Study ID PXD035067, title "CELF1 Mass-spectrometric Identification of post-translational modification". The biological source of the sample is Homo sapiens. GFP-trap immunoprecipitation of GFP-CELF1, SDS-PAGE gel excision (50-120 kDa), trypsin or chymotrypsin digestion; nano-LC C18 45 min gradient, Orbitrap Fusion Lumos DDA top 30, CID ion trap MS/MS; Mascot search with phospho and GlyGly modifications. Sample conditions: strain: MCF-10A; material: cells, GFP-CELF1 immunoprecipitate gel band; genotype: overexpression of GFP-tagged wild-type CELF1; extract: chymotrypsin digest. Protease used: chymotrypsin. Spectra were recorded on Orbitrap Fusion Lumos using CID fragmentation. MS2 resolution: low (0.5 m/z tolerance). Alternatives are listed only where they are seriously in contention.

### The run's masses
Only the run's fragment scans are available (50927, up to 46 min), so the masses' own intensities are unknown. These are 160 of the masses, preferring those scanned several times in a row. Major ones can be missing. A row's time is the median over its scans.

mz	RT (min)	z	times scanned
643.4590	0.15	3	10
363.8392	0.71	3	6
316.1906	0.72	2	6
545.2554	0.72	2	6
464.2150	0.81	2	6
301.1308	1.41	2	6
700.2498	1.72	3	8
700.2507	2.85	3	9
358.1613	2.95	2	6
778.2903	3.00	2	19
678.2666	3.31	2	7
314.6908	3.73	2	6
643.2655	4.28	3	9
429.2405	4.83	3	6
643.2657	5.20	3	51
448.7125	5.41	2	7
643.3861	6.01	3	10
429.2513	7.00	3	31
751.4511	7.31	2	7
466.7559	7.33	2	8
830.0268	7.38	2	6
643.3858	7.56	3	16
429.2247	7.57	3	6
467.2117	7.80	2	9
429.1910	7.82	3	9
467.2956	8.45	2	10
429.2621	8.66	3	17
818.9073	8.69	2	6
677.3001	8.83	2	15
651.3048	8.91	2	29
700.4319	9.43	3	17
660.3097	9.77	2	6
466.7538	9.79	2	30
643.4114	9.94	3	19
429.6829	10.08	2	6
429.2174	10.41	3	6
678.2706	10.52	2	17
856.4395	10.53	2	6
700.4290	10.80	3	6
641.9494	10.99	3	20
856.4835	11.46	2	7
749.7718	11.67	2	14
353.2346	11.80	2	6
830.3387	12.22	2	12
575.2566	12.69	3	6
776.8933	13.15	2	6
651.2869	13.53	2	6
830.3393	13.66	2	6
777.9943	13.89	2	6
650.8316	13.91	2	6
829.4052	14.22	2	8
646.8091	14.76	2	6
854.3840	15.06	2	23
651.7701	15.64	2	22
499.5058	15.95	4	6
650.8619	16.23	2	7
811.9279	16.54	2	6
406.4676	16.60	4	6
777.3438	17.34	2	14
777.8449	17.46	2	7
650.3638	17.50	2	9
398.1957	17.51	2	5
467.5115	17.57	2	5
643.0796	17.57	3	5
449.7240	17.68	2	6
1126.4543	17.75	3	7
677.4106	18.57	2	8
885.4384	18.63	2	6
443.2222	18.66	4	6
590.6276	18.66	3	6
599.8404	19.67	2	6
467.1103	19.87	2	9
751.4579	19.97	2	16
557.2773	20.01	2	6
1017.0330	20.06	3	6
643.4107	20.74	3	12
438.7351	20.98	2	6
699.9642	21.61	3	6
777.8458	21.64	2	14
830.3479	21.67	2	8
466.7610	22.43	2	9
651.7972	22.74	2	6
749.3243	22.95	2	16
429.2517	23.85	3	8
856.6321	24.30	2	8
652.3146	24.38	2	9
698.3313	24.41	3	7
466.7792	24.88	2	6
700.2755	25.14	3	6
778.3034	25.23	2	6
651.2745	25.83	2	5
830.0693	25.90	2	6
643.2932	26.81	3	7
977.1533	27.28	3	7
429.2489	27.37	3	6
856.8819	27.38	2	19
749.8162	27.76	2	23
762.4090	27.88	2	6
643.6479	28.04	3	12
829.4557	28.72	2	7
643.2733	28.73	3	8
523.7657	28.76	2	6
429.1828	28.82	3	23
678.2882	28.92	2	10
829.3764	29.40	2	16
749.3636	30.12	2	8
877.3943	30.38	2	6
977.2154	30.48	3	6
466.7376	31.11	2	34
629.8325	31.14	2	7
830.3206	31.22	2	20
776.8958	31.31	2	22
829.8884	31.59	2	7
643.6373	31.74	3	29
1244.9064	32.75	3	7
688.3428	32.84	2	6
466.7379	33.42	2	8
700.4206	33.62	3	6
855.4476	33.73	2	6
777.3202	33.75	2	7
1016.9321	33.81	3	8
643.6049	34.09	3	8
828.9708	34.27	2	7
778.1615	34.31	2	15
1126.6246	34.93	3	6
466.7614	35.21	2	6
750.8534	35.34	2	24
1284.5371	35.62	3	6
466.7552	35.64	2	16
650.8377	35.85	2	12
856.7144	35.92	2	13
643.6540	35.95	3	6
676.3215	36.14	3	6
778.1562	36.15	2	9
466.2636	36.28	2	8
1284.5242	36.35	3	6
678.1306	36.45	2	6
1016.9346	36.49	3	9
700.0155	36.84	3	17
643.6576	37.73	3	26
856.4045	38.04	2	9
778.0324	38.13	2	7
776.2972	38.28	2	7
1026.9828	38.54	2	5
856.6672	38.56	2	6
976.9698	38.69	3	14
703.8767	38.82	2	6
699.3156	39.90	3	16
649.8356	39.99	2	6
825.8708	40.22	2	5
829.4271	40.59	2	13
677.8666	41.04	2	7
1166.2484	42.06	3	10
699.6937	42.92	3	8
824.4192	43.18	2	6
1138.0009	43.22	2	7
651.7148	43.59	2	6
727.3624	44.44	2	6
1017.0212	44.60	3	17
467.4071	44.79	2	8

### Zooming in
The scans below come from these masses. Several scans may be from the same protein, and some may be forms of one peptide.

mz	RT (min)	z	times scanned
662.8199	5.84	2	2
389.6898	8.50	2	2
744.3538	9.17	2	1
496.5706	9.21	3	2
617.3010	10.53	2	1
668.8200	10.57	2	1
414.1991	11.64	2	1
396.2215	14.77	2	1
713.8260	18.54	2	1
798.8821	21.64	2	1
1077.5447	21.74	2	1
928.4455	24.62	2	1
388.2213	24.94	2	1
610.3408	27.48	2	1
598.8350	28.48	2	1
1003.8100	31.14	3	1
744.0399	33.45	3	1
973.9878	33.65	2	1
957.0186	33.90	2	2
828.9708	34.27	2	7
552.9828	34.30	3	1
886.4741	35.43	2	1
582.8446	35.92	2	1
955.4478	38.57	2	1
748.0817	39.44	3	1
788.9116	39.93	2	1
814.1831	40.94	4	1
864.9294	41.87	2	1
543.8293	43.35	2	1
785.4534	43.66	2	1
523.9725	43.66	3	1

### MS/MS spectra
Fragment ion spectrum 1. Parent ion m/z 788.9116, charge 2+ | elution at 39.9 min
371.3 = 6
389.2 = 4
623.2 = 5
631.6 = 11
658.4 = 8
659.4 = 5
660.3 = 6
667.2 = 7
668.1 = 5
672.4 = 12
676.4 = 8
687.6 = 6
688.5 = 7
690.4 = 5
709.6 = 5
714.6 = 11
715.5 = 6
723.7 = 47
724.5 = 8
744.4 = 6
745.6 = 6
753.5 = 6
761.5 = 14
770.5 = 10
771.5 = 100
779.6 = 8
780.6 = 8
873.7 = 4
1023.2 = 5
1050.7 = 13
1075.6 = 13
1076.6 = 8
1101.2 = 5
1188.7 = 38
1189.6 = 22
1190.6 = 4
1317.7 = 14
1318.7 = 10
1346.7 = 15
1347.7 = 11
Rank 1: LSDPTYRELIEQL (95%)
Ions assigned: b12++ or y12-H2O++ (723.7) | b10+ (1188.7) | b10+ isotope (1189.6) | b11+ (1317.7) | b9+ (1075.6) | y10++ (631.6) | b11+ isotope (1318.7) | b9+ isotope (1076.6) | b6-NH3+ (660.3) | y6+ (744.4) | y3-H2O+ (371.3) | y3+ (389.2)

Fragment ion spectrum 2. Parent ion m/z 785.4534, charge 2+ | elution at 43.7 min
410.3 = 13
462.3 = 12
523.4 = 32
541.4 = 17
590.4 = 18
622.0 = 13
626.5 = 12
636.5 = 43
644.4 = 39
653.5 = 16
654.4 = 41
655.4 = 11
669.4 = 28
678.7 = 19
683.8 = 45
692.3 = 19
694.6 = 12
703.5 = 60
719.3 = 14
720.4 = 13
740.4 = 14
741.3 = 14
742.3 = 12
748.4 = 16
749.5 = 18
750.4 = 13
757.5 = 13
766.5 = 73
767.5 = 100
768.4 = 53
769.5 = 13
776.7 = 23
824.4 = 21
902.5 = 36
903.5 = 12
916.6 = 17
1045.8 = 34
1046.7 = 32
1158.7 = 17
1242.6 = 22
Rank 1: GLQILENVIKTRW (99%)
Ions assigned: y5+ (703.5) | y10++ (636.5) | b6+ (654.4) | y8+ (1045.8) | y8++ (523.4) | prec-H2O++ (776.7) | y4+ (590.4) | y7+ (916.6) | y9+ (1158.7) | a6+ (626.5) | y3+ (462.3) | b6+ isotope (655.4)

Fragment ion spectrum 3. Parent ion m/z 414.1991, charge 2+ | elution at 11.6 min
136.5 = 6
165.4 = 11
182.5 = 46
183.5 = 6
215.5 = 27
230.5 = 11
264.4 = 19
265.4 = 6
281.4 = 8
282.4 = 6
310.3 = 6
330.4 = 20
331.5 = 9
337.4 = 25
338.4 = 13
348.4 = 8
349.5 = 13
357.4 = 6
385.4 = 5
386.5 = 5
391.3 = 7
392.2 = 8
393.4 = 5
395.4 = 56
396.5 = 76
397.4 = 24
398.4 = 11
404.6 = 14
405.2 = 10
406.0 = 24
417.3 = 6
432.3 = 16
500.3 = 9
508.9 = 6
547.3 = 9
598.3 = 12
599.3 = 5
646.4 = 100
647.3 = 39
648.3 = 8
Rank 1: TKAMDVY (95%)
Ions assigned: b6+ (646.4) | b6+ isotope (647.3) | b4+ (432.3) | y5+ (598.3) | prec-H2O++ (405.2) | b5+ (547.3) | y5+ isotope (599.3)

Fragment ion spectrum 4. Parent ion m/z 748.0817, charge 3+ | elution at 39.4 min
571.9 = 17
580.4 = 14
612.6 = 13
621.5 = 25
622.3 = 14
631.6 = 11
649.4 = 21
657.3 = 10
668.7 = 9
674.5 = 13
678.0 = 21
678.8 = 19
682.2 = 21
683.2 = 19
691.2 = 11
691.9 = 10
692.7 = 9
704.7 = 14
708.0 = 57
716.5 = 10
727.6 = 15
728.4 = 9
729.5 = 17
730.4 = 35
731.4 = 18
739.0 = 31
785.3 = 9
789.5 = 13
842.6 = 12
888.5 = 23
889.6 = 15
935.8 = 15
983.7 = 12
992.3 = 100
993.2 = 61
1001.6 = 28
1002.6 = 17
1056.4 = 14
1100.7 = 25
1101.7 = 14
Rank 1: ASKKVQSDGQIVLVDDWIKL (99%)
Ions assigned: b18++ (992.3) | y8+ (1001.6) | b12++ (621.5) | y9+ (1100.7) | y7+ (888.5) | b13++ (678.0) | y8+ isotope (1002.6) | b7+ (729.5) | b11++ (571.9) | b17++ (935.8) | b14++ (727.6) | y7+ isotope (889.6) | y9+ isotope (1101.7) | b19++ (1056.4) | y6+ (789.5) | y5+ (674.5) | b16++ (842.6) | b15++ (785.3)

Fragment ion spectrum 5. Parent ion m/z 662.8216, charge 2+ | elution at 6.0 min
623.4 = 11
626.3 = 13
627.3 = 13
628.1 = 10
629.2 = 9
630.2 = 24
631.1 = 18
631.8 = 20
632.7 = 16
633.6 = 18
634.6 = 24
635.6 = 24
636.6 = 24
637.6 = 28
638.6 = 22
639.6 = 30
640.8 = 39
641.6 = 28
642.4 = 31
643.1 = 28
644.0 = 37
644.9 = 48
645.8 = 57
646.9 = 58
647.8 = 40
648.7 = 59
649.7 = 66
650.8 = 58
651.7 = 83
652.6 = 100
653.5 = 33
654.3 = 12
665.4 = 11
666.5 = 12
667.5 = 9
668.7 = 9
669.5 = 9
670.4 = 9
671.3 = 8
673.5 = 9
Rank 1: unassigned

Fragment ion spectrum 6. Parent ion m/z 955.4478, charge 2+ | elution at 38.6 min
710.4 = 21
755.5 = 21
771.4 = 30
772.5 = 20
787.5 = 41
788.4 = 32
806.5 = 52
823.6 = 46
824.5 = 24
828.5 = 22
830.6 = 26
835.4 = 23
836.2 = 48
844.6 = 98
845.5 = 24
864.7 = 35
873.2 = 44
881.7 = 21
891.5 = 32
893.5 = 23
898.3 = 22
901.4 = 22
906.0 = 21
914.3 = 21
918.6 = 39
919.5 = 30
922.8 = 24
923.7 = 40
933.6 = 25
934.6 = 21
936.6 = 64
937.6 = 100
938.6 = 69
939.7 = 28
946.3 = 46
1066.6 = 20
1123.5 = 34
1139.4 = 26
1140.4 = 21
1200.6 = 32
Rank 1: KGIGM[Oxidation]GNIGPAGMGMEGIGF (60%); or KGIGMGNIGPAGM[Oxidation]GMEGIGF (25%)
Same sequence; the site is what is uncertain.
Ions assigned (first sequence): b9+ (844.6) | prec-H2O++ (946.3) | b8+ (787.5) | y12+ (1123.5) | b13+ (1200.6) | b9+ isotope (845.5) | y9+ (898.3) | y7+ (710.4) | y11+ (1066.6)

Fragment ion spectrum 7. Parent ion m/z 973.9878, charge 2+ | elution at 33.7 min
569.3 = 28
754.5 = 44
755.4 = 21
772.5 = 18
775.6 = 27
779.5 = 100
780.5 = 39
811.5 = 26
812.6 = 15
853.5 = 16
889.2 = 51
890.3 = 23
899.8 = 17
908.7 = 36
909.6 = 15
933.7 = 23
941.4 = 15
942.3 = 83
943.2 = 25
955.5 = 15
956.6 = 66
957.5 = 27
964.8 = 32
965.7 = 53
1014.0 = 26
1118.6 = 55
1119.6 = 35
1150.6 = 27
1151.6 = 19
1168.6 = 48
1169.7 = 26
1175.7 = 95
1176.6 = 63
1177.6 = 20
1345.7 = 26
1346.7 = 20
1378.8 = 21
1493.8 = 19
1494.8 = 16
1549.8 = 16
Rank 1: GLGGIGM[Oxidation]GLGPGGQPIDANHL (99%)
Ions assigned: y7+ (779.5) | y12+ (1175.7) | y12+ isotope (1176.6) | y11+ (1118.6) | y19++ (889.2) | b14+ (1168.6) | b9-H2O+ (754.5) | y7+ isotope (780.5) | b20++ (908.7) | y11+ isotope (1119.6) | prec-H2O++ (964.8) | y5+ (569.3) | y16++ (775.6) | b14-H2O+ (1150.6) | b10-H2O+ (811.5) | y14+ (1345.7) | b14+ isotope (1169.7) | b16+ (1378.8) | b9-H2O+ isotope (755.4) | y14+ isotope (1346.7) | b17+ (1493.8) | b9+ (772.5) | y16+ (1549.8) | b17+ isotope (1494.8) | b10-H2O+ isotope (812.6)

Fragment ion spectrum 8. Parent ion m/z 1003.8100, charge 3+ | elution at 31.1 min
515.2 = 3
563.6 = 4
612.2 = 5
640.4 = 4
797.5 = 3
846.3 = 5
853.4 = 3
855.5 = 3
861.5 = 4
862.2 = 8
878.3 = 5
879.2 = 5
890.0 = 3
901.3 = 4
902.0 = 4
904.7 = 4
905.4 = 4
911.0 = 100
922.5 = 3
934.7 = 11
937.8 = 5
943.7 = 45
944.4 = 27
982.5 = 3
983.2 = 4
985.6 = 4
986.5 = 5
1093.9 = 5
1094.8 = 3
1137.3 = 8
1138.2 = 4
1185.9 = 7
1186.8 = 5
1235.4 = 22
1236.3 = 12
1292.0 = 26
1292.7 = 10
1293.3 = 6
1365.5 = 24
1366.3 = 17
Rank 1: GPQYGHPPPPPPPPEYGPHADSPVLM[Oxidation]VY (90%)
Ions assigned: b25++ (1292.0) | b26++ (1365.5) | b24++ (1235.4) | y14++ (797.5)

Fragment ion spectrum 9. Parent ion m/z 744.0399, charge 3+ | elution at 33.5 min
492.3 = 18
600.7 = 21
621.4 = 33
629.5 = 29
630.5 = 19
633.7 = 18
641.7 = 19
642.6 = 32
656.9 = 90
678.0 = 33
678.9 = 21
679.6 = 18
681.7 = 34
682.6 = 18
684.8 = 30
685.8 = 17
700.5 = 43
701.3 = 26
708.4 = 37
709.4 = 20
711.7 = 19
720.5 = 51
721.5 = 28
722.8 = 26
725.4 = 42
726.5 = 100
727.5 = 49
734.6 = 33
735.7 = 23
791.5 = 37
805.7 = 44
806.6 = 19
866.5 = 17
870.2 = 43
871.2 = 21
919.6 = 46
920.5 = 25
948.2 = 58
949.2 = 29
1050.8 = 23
Rank 1: SLERMGPAMGPALGAGIERM[Oxidation]GL (90%)
Ions assigned: b19++ (948.2) | b15++ (720.5) | y9+ (919.6) | b17++ (805.7) | b18++ (870.2) | b21+++ (700.5) | y7+ (791.5) | b20+++ (681.7) | y6+ (734.6) | y5+ (621.4) | b14++ (684.8) | y13++ (629.5) | y9+ isotope (920.5) | y4+ (492.3)

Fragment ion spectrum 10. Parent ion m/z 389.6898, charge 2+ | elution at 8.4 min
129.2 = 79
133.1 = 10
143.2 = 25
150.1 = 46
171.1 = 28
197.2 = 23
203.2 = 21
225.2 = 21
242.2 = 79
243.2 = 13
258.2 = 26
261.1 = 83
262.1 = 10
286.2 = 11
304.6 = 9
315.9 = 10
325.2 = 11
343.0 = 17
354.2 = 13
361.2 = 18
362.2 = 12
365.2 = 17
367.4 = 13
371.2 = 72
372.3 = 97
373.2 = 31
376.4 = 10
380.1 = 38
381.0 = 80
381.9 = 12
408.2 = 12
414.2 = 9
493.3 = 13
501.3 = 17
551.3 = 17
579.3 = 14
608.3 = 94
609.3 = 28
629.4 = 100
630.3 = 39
Rank 1: GLDQSKM (98%)
Ions assigned: b6+ (629.4) | y5+ (608.3) | prec-H2O++ (381.0) | y1+ (150.1) | b6+ isotope (630.3) | y5+ isotope (609.3) | b2+ (171.1) | a3+ (258.2) | a2+ (143.2) | y6++ (361.2) | b5+ (501.3) | y3+ (365.2) | y4+ (493.3) | b3+ (286.2) | b4+ (414.2)

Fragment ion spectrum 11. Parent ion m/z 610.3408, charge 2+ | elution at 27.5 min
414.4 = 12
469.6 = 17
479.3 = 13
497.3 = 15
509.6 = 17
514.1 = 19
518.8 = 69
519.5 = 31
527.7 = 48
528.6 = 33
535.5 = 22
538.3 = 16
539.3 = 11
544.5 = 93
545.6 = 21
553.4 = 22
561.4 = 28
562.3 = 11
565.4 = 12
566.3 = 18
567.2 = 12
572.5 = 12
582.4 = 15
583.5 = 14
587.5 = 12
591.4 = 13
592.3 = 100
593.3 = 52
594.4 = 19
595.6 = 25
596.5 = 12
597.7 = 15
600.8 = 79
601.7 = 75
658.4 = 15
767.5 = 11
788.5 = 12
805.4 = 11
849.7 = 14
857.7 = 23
Rank 1: unidentified

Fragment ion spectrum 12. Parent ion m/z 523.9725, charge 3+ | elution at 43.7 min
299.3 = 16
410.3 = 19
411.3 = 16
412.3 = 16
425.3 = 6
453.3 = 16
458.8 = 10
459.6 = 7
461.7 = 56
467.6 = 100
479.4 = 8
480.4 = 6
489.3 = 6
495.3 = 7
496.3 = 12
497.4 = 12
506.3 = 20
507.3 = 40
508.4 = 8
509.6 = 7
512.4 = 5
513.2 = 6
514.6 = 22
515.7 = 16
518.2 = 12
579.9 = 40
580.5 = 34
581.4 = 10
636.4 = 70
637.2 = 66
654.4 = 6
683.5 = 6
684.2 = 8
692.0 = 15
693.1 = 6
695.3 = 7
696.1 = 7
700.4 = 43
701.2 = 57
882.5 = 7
Rank 1: GLQILENVIKTRW (90%)
Ions assigned: y11+++ (467.6) | y10++ (636.4) | y11++ (700.4) | b5-H2O+ (507.3) | y9++ (579.9) | b4+ (412.3) | b3+ (299.3) | prec-H2O+++ (518.2) | y7++ (458.8) | b5-H2O+ isotope (508.4) | b6+ (654.4) | b8-H2O++ (425.3) | b12++ (683.5)

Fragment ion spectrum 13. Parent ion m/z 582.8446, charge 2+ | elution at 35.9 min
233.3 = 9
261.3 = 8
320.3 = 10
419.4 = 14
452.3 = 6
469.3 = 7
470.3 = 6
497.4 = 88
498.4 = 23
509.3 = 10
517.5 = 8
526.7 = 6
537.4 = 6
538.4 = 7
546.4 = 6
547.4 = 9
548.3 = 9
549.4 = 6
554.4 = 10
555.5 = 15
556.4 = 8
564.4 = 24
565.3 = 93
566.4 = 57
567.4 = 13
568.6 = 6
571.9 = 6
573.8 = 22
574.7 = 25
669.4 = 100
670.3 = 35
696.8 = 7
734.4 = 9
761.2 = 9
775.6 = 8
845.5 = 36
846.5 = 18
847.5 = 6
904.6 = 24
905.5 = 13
Rank 1: IFETKLISTL (99%)
Ions assigned: b7+ (845.5) | y8+ (904.6) | prec-H2O++ (573.8) | b7+ isotope (846.5) | y8+ isotope (905.5) | y3+ (320.3) | y2+ or a2+ (233.3) | b2+ (261.3) | b9++ or y9-H2O++ (517.5) | y7+ (775.6) | y9++ (526.7) | y5+ (546.4)

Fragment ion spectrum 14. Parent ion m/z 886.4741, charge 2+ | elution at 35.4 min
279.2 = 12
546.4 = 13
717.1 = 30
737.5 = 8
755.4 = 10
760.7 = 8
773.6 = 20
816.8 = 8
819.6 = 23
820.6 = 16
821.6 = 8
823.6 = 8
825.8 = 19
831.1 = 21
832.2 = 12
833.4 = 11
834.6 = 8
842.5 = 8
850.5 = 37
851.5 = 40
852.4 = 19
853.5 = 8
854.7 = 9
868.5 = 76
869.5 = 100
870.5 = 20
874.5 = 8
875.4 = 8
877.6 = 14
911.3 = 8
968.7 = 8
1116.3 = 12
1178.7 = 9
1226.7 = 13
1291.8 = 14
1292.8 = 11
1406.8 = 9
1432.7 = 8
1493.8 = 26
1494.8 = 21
Rank 1: IILPEGAKNIEIDSPY (90%)
Ions assigned: y13++ (717.1) | b14+ (1493.8) | b14+ isotope (1494.8) | y14++ (773.6) | prec-H2O++ (877.6) | b12+ (1291.8) | y2+ (279.2) | b12+ isotope (1292.8) | b11+ (1178.7) | b13+ (1406.8) | y13+ (1432.7)

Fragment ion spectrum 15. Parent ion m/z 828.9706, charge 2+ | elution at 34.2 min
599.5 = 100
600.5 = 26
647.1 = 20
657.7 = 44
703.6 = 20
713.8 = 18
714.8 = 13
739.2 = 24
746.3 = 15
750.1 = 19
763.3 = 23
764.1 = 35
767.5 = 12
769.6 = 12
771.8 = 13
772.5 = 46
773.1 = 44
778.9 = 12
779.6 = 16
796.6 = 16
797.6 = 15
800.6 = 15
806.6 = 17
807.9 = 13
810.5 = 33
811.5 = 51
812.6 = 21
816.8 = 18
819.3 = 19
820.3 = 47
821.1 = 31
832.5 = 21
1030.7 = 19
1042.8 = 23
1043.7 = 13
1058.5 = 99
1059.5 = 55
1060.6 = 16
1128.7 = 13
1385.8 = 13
Rank 1: RDVVQAYPEVRIVL (99%)
Ions assigned: y5+ (599.5) | b9+ (1058.5) | prec-H2O++ (820.3) | b11++ (657.7) | y5+ isotope (600.5) | b7+ (832.5) | y12+ (1385.8)

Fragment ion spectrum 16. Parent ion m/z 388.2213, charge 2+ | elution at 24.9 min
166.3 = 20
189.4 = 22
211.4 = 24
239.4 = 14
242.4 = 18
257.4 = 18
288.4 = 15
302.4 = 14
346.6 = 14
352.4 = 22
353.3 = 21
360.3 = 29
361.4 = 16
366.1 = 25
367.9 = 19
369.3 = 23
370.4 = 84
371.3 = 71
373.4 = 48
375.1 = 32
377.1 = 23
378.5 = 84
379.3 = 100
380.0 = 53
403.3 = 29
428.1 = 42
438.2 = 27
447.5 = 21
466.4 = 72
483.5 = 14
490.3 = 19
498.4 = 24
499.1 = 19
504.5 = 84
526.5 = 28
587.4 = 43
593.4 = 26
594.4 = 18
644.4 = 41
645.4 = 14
Rank 1: KLMDVGL (95%)
Ions assigned: prec-H2O++ (379.3) | b3+ (373.4) | b5+ (587.4) | b6+ (644.4) | y4+ (403.3) | y2+ (189.4) | b2+ (242.4) | y3+ (288.4) | b6+ isotope (645.4)

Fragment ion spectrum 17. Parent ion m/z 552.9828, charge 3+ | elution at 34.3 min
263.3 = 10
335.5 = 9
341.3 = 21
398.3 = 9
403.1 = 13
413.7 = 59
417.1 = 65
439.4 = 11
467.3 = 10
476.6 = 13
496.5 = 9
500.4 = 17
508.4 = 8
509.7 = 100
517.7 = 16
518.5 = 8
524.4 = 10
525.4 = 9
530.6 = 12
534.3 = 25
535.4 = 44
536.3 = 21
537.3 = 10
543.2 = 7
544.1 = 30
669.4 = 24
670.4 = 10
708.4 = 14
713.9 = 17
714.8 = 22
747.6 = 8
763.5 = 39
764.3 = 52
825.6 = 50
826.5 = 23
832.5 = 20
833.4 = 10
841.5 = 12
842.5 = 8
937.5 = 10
Rank 1: RDVVQAYPEVRIVL (90%)
Ions assigned: b13+++ (509.7) | b7++ (417.1) | y7++ (413.7) | y7+ (825.6) | b13++ (763.5) | b6+ (669.4) | y7+ isotope (826.5) | b7+ (832.5) | y4+ (500.4) | b12++ (713.9) | b12+++ (476.6) | y9++ (530.6) | b7+ isotope (833.4) | b6+ isotope (670.4) | b6++ (335.5)

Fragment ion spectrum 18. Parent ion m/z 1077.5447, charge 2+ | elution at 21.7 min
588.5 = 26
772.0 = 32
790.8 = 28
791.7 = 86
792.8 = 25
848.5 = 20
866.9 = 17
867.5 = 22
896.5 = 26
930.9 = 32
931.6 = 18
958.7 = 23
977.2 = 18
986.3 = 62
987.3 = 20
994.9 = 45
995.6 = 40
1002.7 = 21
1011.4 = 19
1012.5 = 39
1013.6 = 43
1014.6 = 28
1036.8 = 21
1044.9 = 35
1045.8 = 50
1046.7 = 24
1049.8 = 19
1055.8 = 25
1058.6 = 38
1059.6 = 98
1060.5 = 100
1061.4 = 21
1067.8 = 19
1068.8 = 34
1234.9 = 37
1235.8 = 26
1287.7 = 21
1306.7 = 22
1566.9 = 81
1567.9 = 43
Rank 1: THVLHPYPTQITQSEKQF (90%)
Ions assigned: y13+ (1566.9) | y13+ isotope (1567.9) | prec-H2O++ (1068.8) | b5+ (588.5) | y16++ (958.7) | y11+ (1306.7) | y7+ (867.5) | b11+ (1287.7) | b7+ (848.5)

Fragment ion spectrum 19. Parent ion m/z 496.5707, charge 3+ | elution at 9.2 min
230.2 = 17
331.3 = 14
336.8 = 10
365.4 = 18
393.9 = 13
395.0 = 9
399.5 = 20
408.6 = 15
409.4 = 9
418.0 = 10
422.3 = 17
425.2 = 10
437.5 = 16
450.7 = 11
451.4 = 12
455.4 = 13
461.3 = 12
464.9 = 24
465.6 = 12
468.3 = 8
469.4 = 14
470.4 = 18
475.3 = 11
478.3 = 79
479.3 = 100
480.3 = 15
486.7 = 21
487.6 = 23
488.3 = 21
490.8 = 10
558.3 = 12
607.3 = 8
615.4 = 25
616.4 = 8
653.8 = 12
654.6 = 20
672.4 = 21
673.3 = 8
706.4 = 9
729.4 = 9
Rank 1: VKM[Oxidation]AAAGGGGGGGRYY (99%)
Ions assigned: y5+ (615.4) | y6+ (672.4) | y7++ (365.4) | y9++ (422.3) | b11++ (437.5) | y8++ (393.9) | b15++ (653.8) | y4+ (558.3) | y10++ (450.7) | prec-H2O+++ (490.8) | y7+ (729.4) | y5+ isotope (616.4) | y6+ isotope (673.3)

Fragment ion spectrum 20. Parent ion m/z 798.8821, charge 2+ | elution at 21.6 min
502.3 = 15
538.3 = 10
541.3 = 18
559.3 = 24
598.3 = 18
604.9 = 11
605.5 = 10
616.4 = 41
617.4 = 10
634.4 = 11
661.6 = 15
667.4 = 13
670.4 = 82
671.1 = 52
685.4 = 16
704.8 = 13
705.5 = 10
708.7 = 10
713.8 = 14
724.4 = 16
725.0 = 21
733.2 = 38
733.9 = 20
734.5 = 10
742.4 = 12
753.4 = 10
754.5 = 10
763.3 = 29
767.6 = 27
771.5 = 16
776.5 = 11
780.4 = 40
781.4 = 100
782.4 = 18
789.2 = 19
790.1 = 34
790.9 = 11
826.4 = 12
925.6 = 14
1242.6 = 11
Rank 1: IGSPPGYVGHEEGGQL (90%)
Ions assigned: y13++ (670.4) | b15++ or y15-H2O++ (733.2) | prec-H2O++ (790.1) | b8+ (771.5) | y9+ (925.6) | y14++ (713.8) | y8+ (826.4) | y15++ (742.4) | y12+ (1242.6) | b8-H2O+ (753.4)

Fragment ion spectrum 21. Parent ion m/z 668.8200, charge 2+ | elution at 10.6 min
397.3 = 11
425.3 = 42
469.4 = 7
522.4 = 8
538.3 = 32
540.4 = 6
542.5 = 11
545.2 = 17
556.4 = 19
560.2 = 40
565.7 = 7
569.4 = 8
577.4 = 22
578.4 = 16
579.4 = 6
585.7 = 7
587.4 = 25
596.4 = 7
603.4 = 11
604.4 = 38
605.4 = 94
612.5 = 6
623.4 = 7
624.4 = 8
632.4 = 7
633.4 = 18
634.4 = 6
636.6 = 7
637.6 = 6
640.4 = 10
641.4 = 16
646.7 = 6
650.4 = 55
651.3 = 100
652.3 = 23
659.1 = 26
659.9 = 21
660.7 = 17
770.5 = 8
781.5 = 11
Rank 1: RHFDETVNRY (50%)
Ions assigned: b4-H2O+ (538.3) | prec-H2O++ (659.9) | b4+ (556.4) | y6+ (781.5) | y8++ (522.4)

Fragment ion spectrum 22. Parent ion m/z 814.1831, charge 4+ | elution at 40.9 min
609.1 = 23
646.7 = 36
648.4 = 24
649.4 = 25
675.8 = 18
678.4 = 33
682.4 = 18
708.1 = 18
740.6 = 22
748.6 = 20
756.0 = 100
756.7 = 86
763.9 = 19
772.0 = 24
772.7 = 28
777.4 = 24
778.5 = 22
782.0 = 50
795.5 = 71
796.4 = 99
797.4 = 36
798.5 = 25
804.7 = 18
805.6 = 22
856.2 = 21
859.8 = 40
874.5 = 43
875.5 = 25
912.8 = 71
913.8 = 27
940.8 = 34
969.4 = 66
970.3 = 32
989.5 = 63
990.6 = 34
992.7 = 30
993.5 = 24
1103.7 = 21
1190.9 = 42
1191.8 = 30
Rank 1: RAAM[Oxidation]EALVVEVTKQPAIISQLDPVNERM[Oxidation]L (90%)
Ions assigned: b21+++ (756.0) | b17++ (912.8) | b18++ (969.4) | y8+ (989.5) | y7+ (874.5) | b22++ (1190.9) | b24+++ (859.8) | b18+++ (646.7) | y8+ isotope (990.6) | b26+++ (940.8) | y5+ (678.4) | b27+++ (992.7) | y7+ isotope (875.5) | y6+ (777.4) | b14++ (772.0) | b16++ (856.2) | b13++ (708.1) | b19+++ (675.8)

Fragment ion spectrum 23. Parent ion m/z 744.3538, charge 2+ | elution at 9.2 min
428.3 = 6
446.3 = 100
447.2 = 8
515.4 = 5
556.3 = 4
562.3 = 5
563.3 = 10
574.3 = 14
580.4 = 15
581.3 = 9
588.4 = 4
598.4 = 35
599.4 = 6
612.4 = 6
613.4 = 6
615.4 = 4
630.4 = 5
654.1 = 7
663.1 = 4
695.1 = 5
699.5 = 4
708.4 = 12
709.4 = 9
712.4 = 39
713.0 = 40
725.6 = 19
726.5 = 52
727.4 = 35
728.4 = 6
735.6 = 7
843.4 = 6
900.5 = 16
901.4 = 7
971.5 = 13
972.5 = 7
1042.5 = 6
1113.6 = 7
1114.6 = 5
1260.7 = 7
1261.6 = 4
Rank 1: VKM[Oxidation]AAAGGGGGGGRYY (99%)
Ions assigned: b4+ (446.3) | y7-NH3+ (712.4) | y10+ (900.5) | y11+ (971.5) | b14-H2O++ (563.3) | b4+ isotope (447.2) | y14+ (1260.7) | y10+ isotope (901.4) | y13+ (1113.6) | prec-H2O++ (735.6) | y11+ isotope (972.5) | y12+ (1042.5) | b4-H2O+ (428.3) | y9+ (843.4) | y13+ isotope (1114.6) | y15++ (695.1) | b6+ (588.4) | y5+ (615.4) | y14+ isotope (1261.6)

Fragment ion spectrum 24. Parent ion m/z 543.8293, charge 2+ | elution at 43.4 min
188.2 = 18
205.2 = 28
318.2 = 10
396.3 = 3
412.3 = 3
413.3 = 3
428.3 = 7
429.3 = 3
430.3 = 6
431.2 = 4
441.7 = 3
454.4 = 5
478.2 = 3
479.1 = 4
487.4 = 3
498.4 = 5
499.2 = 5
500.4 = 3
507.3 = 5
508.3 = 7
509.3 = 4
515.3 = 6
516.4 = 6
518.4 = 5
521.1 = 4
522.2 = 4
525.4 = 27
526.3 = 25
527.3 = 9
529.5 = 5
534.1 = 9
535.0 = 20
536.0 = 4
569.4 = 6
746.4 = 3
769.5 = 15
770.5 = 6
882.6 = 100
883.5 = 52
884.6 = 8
Rank 1: KLVLDSIIW (99%)
Ions assigned: b8+ (882.6) | b8+ isotope (883.5) | y1+ (205.2) | prec-H2O++ (535.0) | y1-NH3+ (188.2) | b7+ (769.5) | y2+ (318.2) | b5+ (569.4) | b7+ isotope (770.5) | b4+ (454.4) | y4+ (518.4) | y3-H2O+ (413.3) | y6+ (746.4)

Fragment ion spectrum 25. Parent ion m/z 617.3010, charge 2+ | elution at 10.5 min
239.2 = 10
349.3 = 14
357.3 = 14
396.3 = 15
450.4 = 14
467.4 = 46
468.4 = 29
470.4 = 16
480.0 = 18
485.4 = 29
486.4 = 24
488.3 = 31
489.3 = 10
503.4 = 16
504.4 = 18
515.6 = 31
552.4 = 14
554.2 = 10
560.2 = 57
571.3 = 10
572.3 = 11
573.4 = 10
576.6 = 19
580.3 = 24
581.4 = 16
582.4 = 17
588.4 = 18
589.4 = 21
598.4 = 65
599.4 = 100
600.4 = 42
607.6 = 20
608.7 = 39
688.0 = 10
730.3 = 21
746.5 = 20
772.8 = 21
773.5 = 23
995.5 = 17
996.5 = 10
Rank 1: THLKEHPDAW (85%)
Ions assigned: prec-H2O++ (608.7) | y4+ (488.3) | b9++ (515.6) | b6+ (746.5) | y8+ (995.5) | y8+ isotope (996.5) | y4+ isotope (489.3) | b2+ (239.2)

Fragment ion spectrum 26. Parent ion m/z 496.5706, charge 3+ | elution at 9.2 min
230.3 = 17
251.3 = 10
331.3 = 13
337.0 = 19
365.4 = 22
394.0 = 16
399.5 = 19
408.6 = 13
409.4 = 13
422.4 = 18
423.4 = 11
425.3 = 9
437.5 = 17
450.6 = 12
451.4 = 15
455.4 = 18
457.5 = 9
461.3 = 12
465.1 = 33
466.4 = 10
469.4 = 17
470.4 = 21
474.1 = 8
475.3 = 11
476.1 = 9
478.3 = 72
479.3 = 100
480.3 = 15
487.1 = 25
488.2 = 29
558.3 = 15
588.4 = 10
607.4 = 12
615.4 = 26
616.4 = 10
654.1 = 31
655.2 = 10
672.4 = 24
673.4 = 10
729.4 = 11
The same precursor as scan 19 and at about the same time. The peaks in common include scan 19's b15++, y4+, y5+, y6+, y7+, y7++, y8++ and y9++.
Rank 1: VKM[Oxidation]AAAGGGGGGGRYY (99%)
Ions assigned: b15++ (654.1) | y5+ (615.4) | y6+ (672.4) | y7++ (365.4) | y9++ (422.4) | b11++ (437.5) | y8++ (394.0) | y4+ (558.3) | y7+ (729.4) | y6+ isotope (673.4) | y3++ (251.3) | b6+ (588.4) | y5+ isotope (616.4)

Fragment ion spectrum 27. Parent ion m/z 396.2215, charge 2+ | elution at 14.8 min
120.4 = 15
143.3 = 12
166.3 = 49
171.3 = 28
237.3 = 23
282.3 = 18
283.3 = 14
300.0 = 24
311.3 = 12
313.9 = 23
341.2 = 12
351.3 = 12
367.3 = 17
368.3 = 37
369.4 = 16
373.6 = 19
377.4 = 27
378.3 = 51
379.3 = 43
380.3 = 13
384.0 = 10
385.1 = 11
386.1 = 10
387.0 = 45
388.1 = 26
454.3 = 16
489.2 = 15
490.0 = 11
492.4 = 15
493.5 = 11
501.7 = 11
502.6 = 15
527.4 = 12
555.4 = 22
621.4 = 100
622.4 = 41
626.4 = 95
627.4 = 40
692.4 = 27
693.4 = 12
Rank 1: VAERVAF (99%)
Ions assigned: y5+ (621.4) | b6+ (626.4) | y1+ (166.3) | prec-H2O++ (387.0) | y5+ isotope (622.4) | b6+ isotope (627.4) | b2+ (171.3) | y6+ (692.4) | y2+ (237.3) | b5+ (555.4) | b3-H2O+ (282.3) | y4+ (492.4) | y6+ isotope (693.4) | a2+ (143.3) | y5++ (311.3)

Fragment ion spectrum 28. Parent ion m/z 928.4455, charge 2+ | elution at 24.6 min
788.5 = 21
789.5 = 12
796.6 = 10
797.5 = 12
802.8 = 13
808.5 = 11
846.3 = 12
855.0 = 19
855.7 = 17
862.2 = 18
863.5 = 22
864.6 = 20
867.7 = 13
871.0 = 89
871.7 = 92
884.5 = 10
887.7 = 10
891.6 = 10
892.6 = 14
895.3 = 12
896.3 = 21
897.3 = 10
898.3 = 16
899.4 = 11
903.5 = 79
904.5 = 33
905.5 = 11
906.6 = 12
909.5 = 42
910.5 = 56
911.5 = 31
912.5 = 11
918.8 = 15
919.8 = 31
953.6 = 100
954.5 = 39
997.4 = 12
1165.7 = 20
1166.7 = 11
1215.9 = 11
Rank 1: DYQRQPDSGISSIRSF (90%)
Ions assigned: y9+ (953.6) | y15++ (871.0) | b7+ (903.5) | y9+ isotope (954.5) | b7+ isotope (904.5) | prec-H2O++ (919.8) | b6+ (788.5) | y11+ (1165.7) | b6+ isotope (789.5) | y11+ isotope (1166.7)

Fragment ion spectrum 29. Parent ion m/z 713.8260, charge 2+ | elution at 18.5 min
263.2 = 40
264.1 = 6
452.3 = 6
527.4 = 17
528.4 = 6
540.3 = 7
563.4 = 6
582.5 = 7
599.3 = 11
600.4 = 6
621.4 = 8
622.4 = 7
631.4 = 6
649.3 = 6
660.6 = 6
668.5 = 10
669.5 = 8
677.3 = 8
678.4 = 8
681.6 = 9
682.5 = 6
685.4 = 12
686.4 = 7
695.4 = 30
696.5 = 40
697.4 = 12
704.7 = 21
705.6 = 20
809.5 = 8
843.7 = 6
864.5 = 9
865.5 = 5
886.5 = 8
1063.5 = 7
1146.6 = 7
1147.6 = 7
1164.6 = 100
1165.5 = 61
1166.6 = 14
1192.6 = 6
Rank 1: SM[Oxidation]SQLNEKETPF (99%)
Ions assigned: b10+ (1164.6) | b10+ isotope (1165.5) | y2+ (263.2) | prec-H2O++ (704.7) | y7+ (864.5) | y5+ (621.4) | b6+ (677.3) | b9+ (1063.5) | b10-NH3+ (1147.6) | b10-H2O+ (1146.6) | y10+ (1192.6) | b11++ (631.4) | a6+ (649.3) | b5+ (563.4) | y7+ isotope (865.5)

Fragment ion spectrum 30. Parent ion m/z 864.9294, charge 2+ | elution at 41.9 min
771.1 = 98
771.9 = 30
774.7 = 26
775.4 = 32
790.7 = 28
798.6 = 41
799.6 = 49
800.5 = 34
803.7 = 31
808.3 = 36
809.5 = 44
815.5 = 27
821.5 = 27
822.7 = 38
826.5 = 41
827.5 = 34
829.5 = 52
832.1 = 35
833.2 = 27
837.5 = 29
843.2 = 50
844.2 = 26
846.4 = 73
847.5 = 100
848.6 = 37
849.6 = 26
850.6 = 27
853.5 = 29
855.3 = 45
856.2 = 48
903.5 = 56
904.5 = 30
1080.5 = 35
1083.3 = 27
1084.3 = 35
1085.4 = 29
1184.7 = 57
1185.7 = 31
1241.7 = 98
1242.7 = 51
Rank 1: MGPAMGPALGAGIERMGL (90%)
Ions assigned: y16++ or b16++ (771.1) | y13+ (1241.7) | y8+ (846.4) | y12+ (1184.7) | y9+ (903.5) | y13+ isotope (1242.7) | y17++ or b17++ (799.6) | prec-H2O++ (856.2) | b9+ (826.5) | y7+ (775.4) | y12+ isotope (1185.7) | y9+ isotope (904.5)

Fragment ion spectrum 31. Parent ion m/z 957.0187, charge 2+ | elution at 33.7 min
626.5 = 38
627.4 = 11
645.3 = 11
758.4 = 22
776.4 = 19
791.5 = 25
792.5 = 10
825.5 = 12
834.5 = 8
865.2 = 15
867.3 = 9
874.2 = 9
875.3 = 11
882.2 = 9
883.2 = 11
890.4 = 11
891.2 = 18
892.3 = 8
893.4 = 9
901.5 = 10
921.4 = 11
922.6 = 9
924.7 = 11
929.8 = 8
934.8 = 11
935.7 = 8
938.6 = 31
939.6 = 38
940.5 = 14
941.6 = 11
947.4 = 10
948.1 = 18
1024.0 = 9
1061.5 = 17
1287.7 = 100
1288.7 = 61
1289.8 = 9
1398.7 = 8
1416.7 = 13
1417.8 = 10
Rank 1: LAKAIEPPPLDAVIEAEH (60%)
Ions assigned: y12+ (1287.7) | y12+ isotope (1288.7) | b6+ (626.5) | prec-H2O++ (948.1) | y16++ (865.2) | y13+ (1416.7) | b6+ isotope (627.4) | y8+ (883.2) | y13+ isotope (1417.8) | y13-H2O+ (1398.7)

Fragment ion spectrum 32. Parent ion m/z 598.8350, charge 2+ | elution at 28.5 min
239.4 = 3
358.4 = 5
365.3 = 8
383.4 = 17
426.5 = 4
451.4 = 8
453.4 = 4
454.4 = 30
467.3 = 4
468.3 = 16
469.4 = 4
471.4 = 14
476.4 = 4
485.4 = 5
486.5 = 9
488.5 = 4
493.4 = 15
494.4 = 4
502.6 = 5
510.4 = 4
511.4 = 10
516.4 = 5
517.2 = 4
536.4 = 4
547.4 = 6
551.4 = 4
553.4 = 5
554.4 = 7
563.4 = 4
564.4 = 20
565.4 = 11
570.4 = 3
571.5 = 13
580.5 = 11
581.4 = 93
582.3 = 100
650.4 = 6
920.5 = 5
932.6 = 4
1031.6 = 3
Rank 1: LYGNVEKVKF (25%)
Ions assigned: y5+ (650.4) | b5+ (547.4) | y8+ (920.5) | b9+ (1031.6)

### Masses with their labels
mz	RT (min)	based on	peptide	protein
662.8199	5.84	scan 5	unlabelled	-
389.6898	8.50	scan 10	GLDQSKM	HNRNPL
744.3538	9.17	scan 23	VKM[Oxidation]AAAGGGGGGGRYY	HNRNPL
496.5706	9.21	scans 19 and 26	VKM[Oxidation]AAAGGGGGGGRYY	HNRNPL
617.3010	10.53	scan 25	THLKEHPDAW	XPO1
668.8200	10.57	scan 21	RHFDETVNRY (uncertain)	RPN1, if the peptide is right
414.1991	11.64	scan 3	TKAMDVY	STIP1
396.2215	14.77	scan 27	VAERVAF	DHX9
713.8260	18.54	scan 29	SM[Oxidation]SQLNEKETPF	DHX9
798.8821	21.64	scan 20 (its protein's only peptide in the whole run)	IGSPPGYVGHEEGGQL	CLPB (rests on one peptide)
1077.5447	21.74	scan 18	THVLHPYPTQITQSEKQF	RPN1
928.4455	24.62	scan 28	DYQRQPDSGISSIRSF	RPN1
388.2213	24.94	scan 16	KLMDVGL	STIP1
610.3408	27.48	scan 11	unlabelled	-
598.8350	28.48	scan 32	LYGNVEKVKF (only a guess)	HNRNPL, if the peptide is right
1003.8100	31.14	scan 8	GPQYGHPPPPPPPPEYGPHADSPVLM[Oxidation]VY	HNRNPL
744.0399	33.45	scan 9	SLERMGPAMGPALGAGIERM[Oxidation]GL	HNRNPM
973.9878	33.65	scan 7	GLGGIGM[Oxidation]GLGPGGQPIDANHL	HNRNPM
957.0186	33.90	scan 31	LAKAIEPPPLDAVIEAEH (uncertain)	DHX9, if the peptide is right
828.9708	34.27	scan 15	RDVVQAYPEVRIVL	DHX9
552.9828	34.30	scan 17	RDVVQAYPEVRIVL	DHX9
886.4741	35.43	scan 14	IILPEGAKNIEIDSPY	RPN1
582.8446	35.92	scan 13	IFETKLISTL	XPO1
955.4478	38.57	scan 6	KGIGM[Oxidation]GNIGPAGMGMEGIGF (site uncertain)	HNRNPM
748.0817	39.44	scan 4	ASKKVQSDGQIVLVDDWIKL	DHX9
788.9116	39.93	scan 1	LSDPTYRELIEQL	STIP1
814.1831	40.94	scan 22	RAAM[Oxidation]EALVVEVTKQPAIISQLDPVNERM[Oxidation]L	DHX9
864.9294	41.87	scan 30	MGPAMGPALGAGIERMGL	HNRNPM
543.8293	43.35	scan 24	KLVLDSIIW	XPO1
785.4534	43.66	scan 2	GLQILENVIKTRW	XPO1
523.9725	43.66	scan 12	GLQILENVIKTRW	XPO1

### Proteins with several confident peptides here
- Scans 1, 3 and 16: 3 peptides of Stress-induced-phosphoprotein 1 (STIP1, P31948). These scans cover residues 147-159, 445-451 and 533-539 of its 543 residues.
- Scans 2, 12, 13, 24 and 25: 4 peptides of Exportin-1 (XPO1, O14980). These scans cover residues 51-60, 79-91, 241-250 and 872-880 of its 1071 residues.
- Scans 4, 15, 17, 22, 27 and 29: 5 peptides of ATP-dependent RNA helicase A (DHX9, Q08211). These scans cover residues 453-459, 528-541, 623-634, 1071-1090 and 1104-1132 of its 1270 residues. Scan 31 may belong here too.
- Scans 6, 7, 9 and 30: 4 peptides of Heterogeneous nuclear ribonucleoprotein M (HNRNPM, P52272). These scans cover residues 300-320, 322-341 and 588-609 of its 730 residues.
- Scans 8, 10, 19, 23 and 26: 3 peptides of Heterogeneous nuclear ribonucleoprotein L (HNRNPL, P14866). These scans cover residues 33-48 and 360-394 of its 589 residues. Scan 32 may belong here too.
- Scans 14, 18 and 28: 3 peptides of Dolichyl-diphosphooligosaccharide--protein glycosyltransferase subunit 1 (RPN1, P04843). These scans cover residues 136-153, 265-280 and 372-387 of its 607 residues. Scan 21 may belong here too.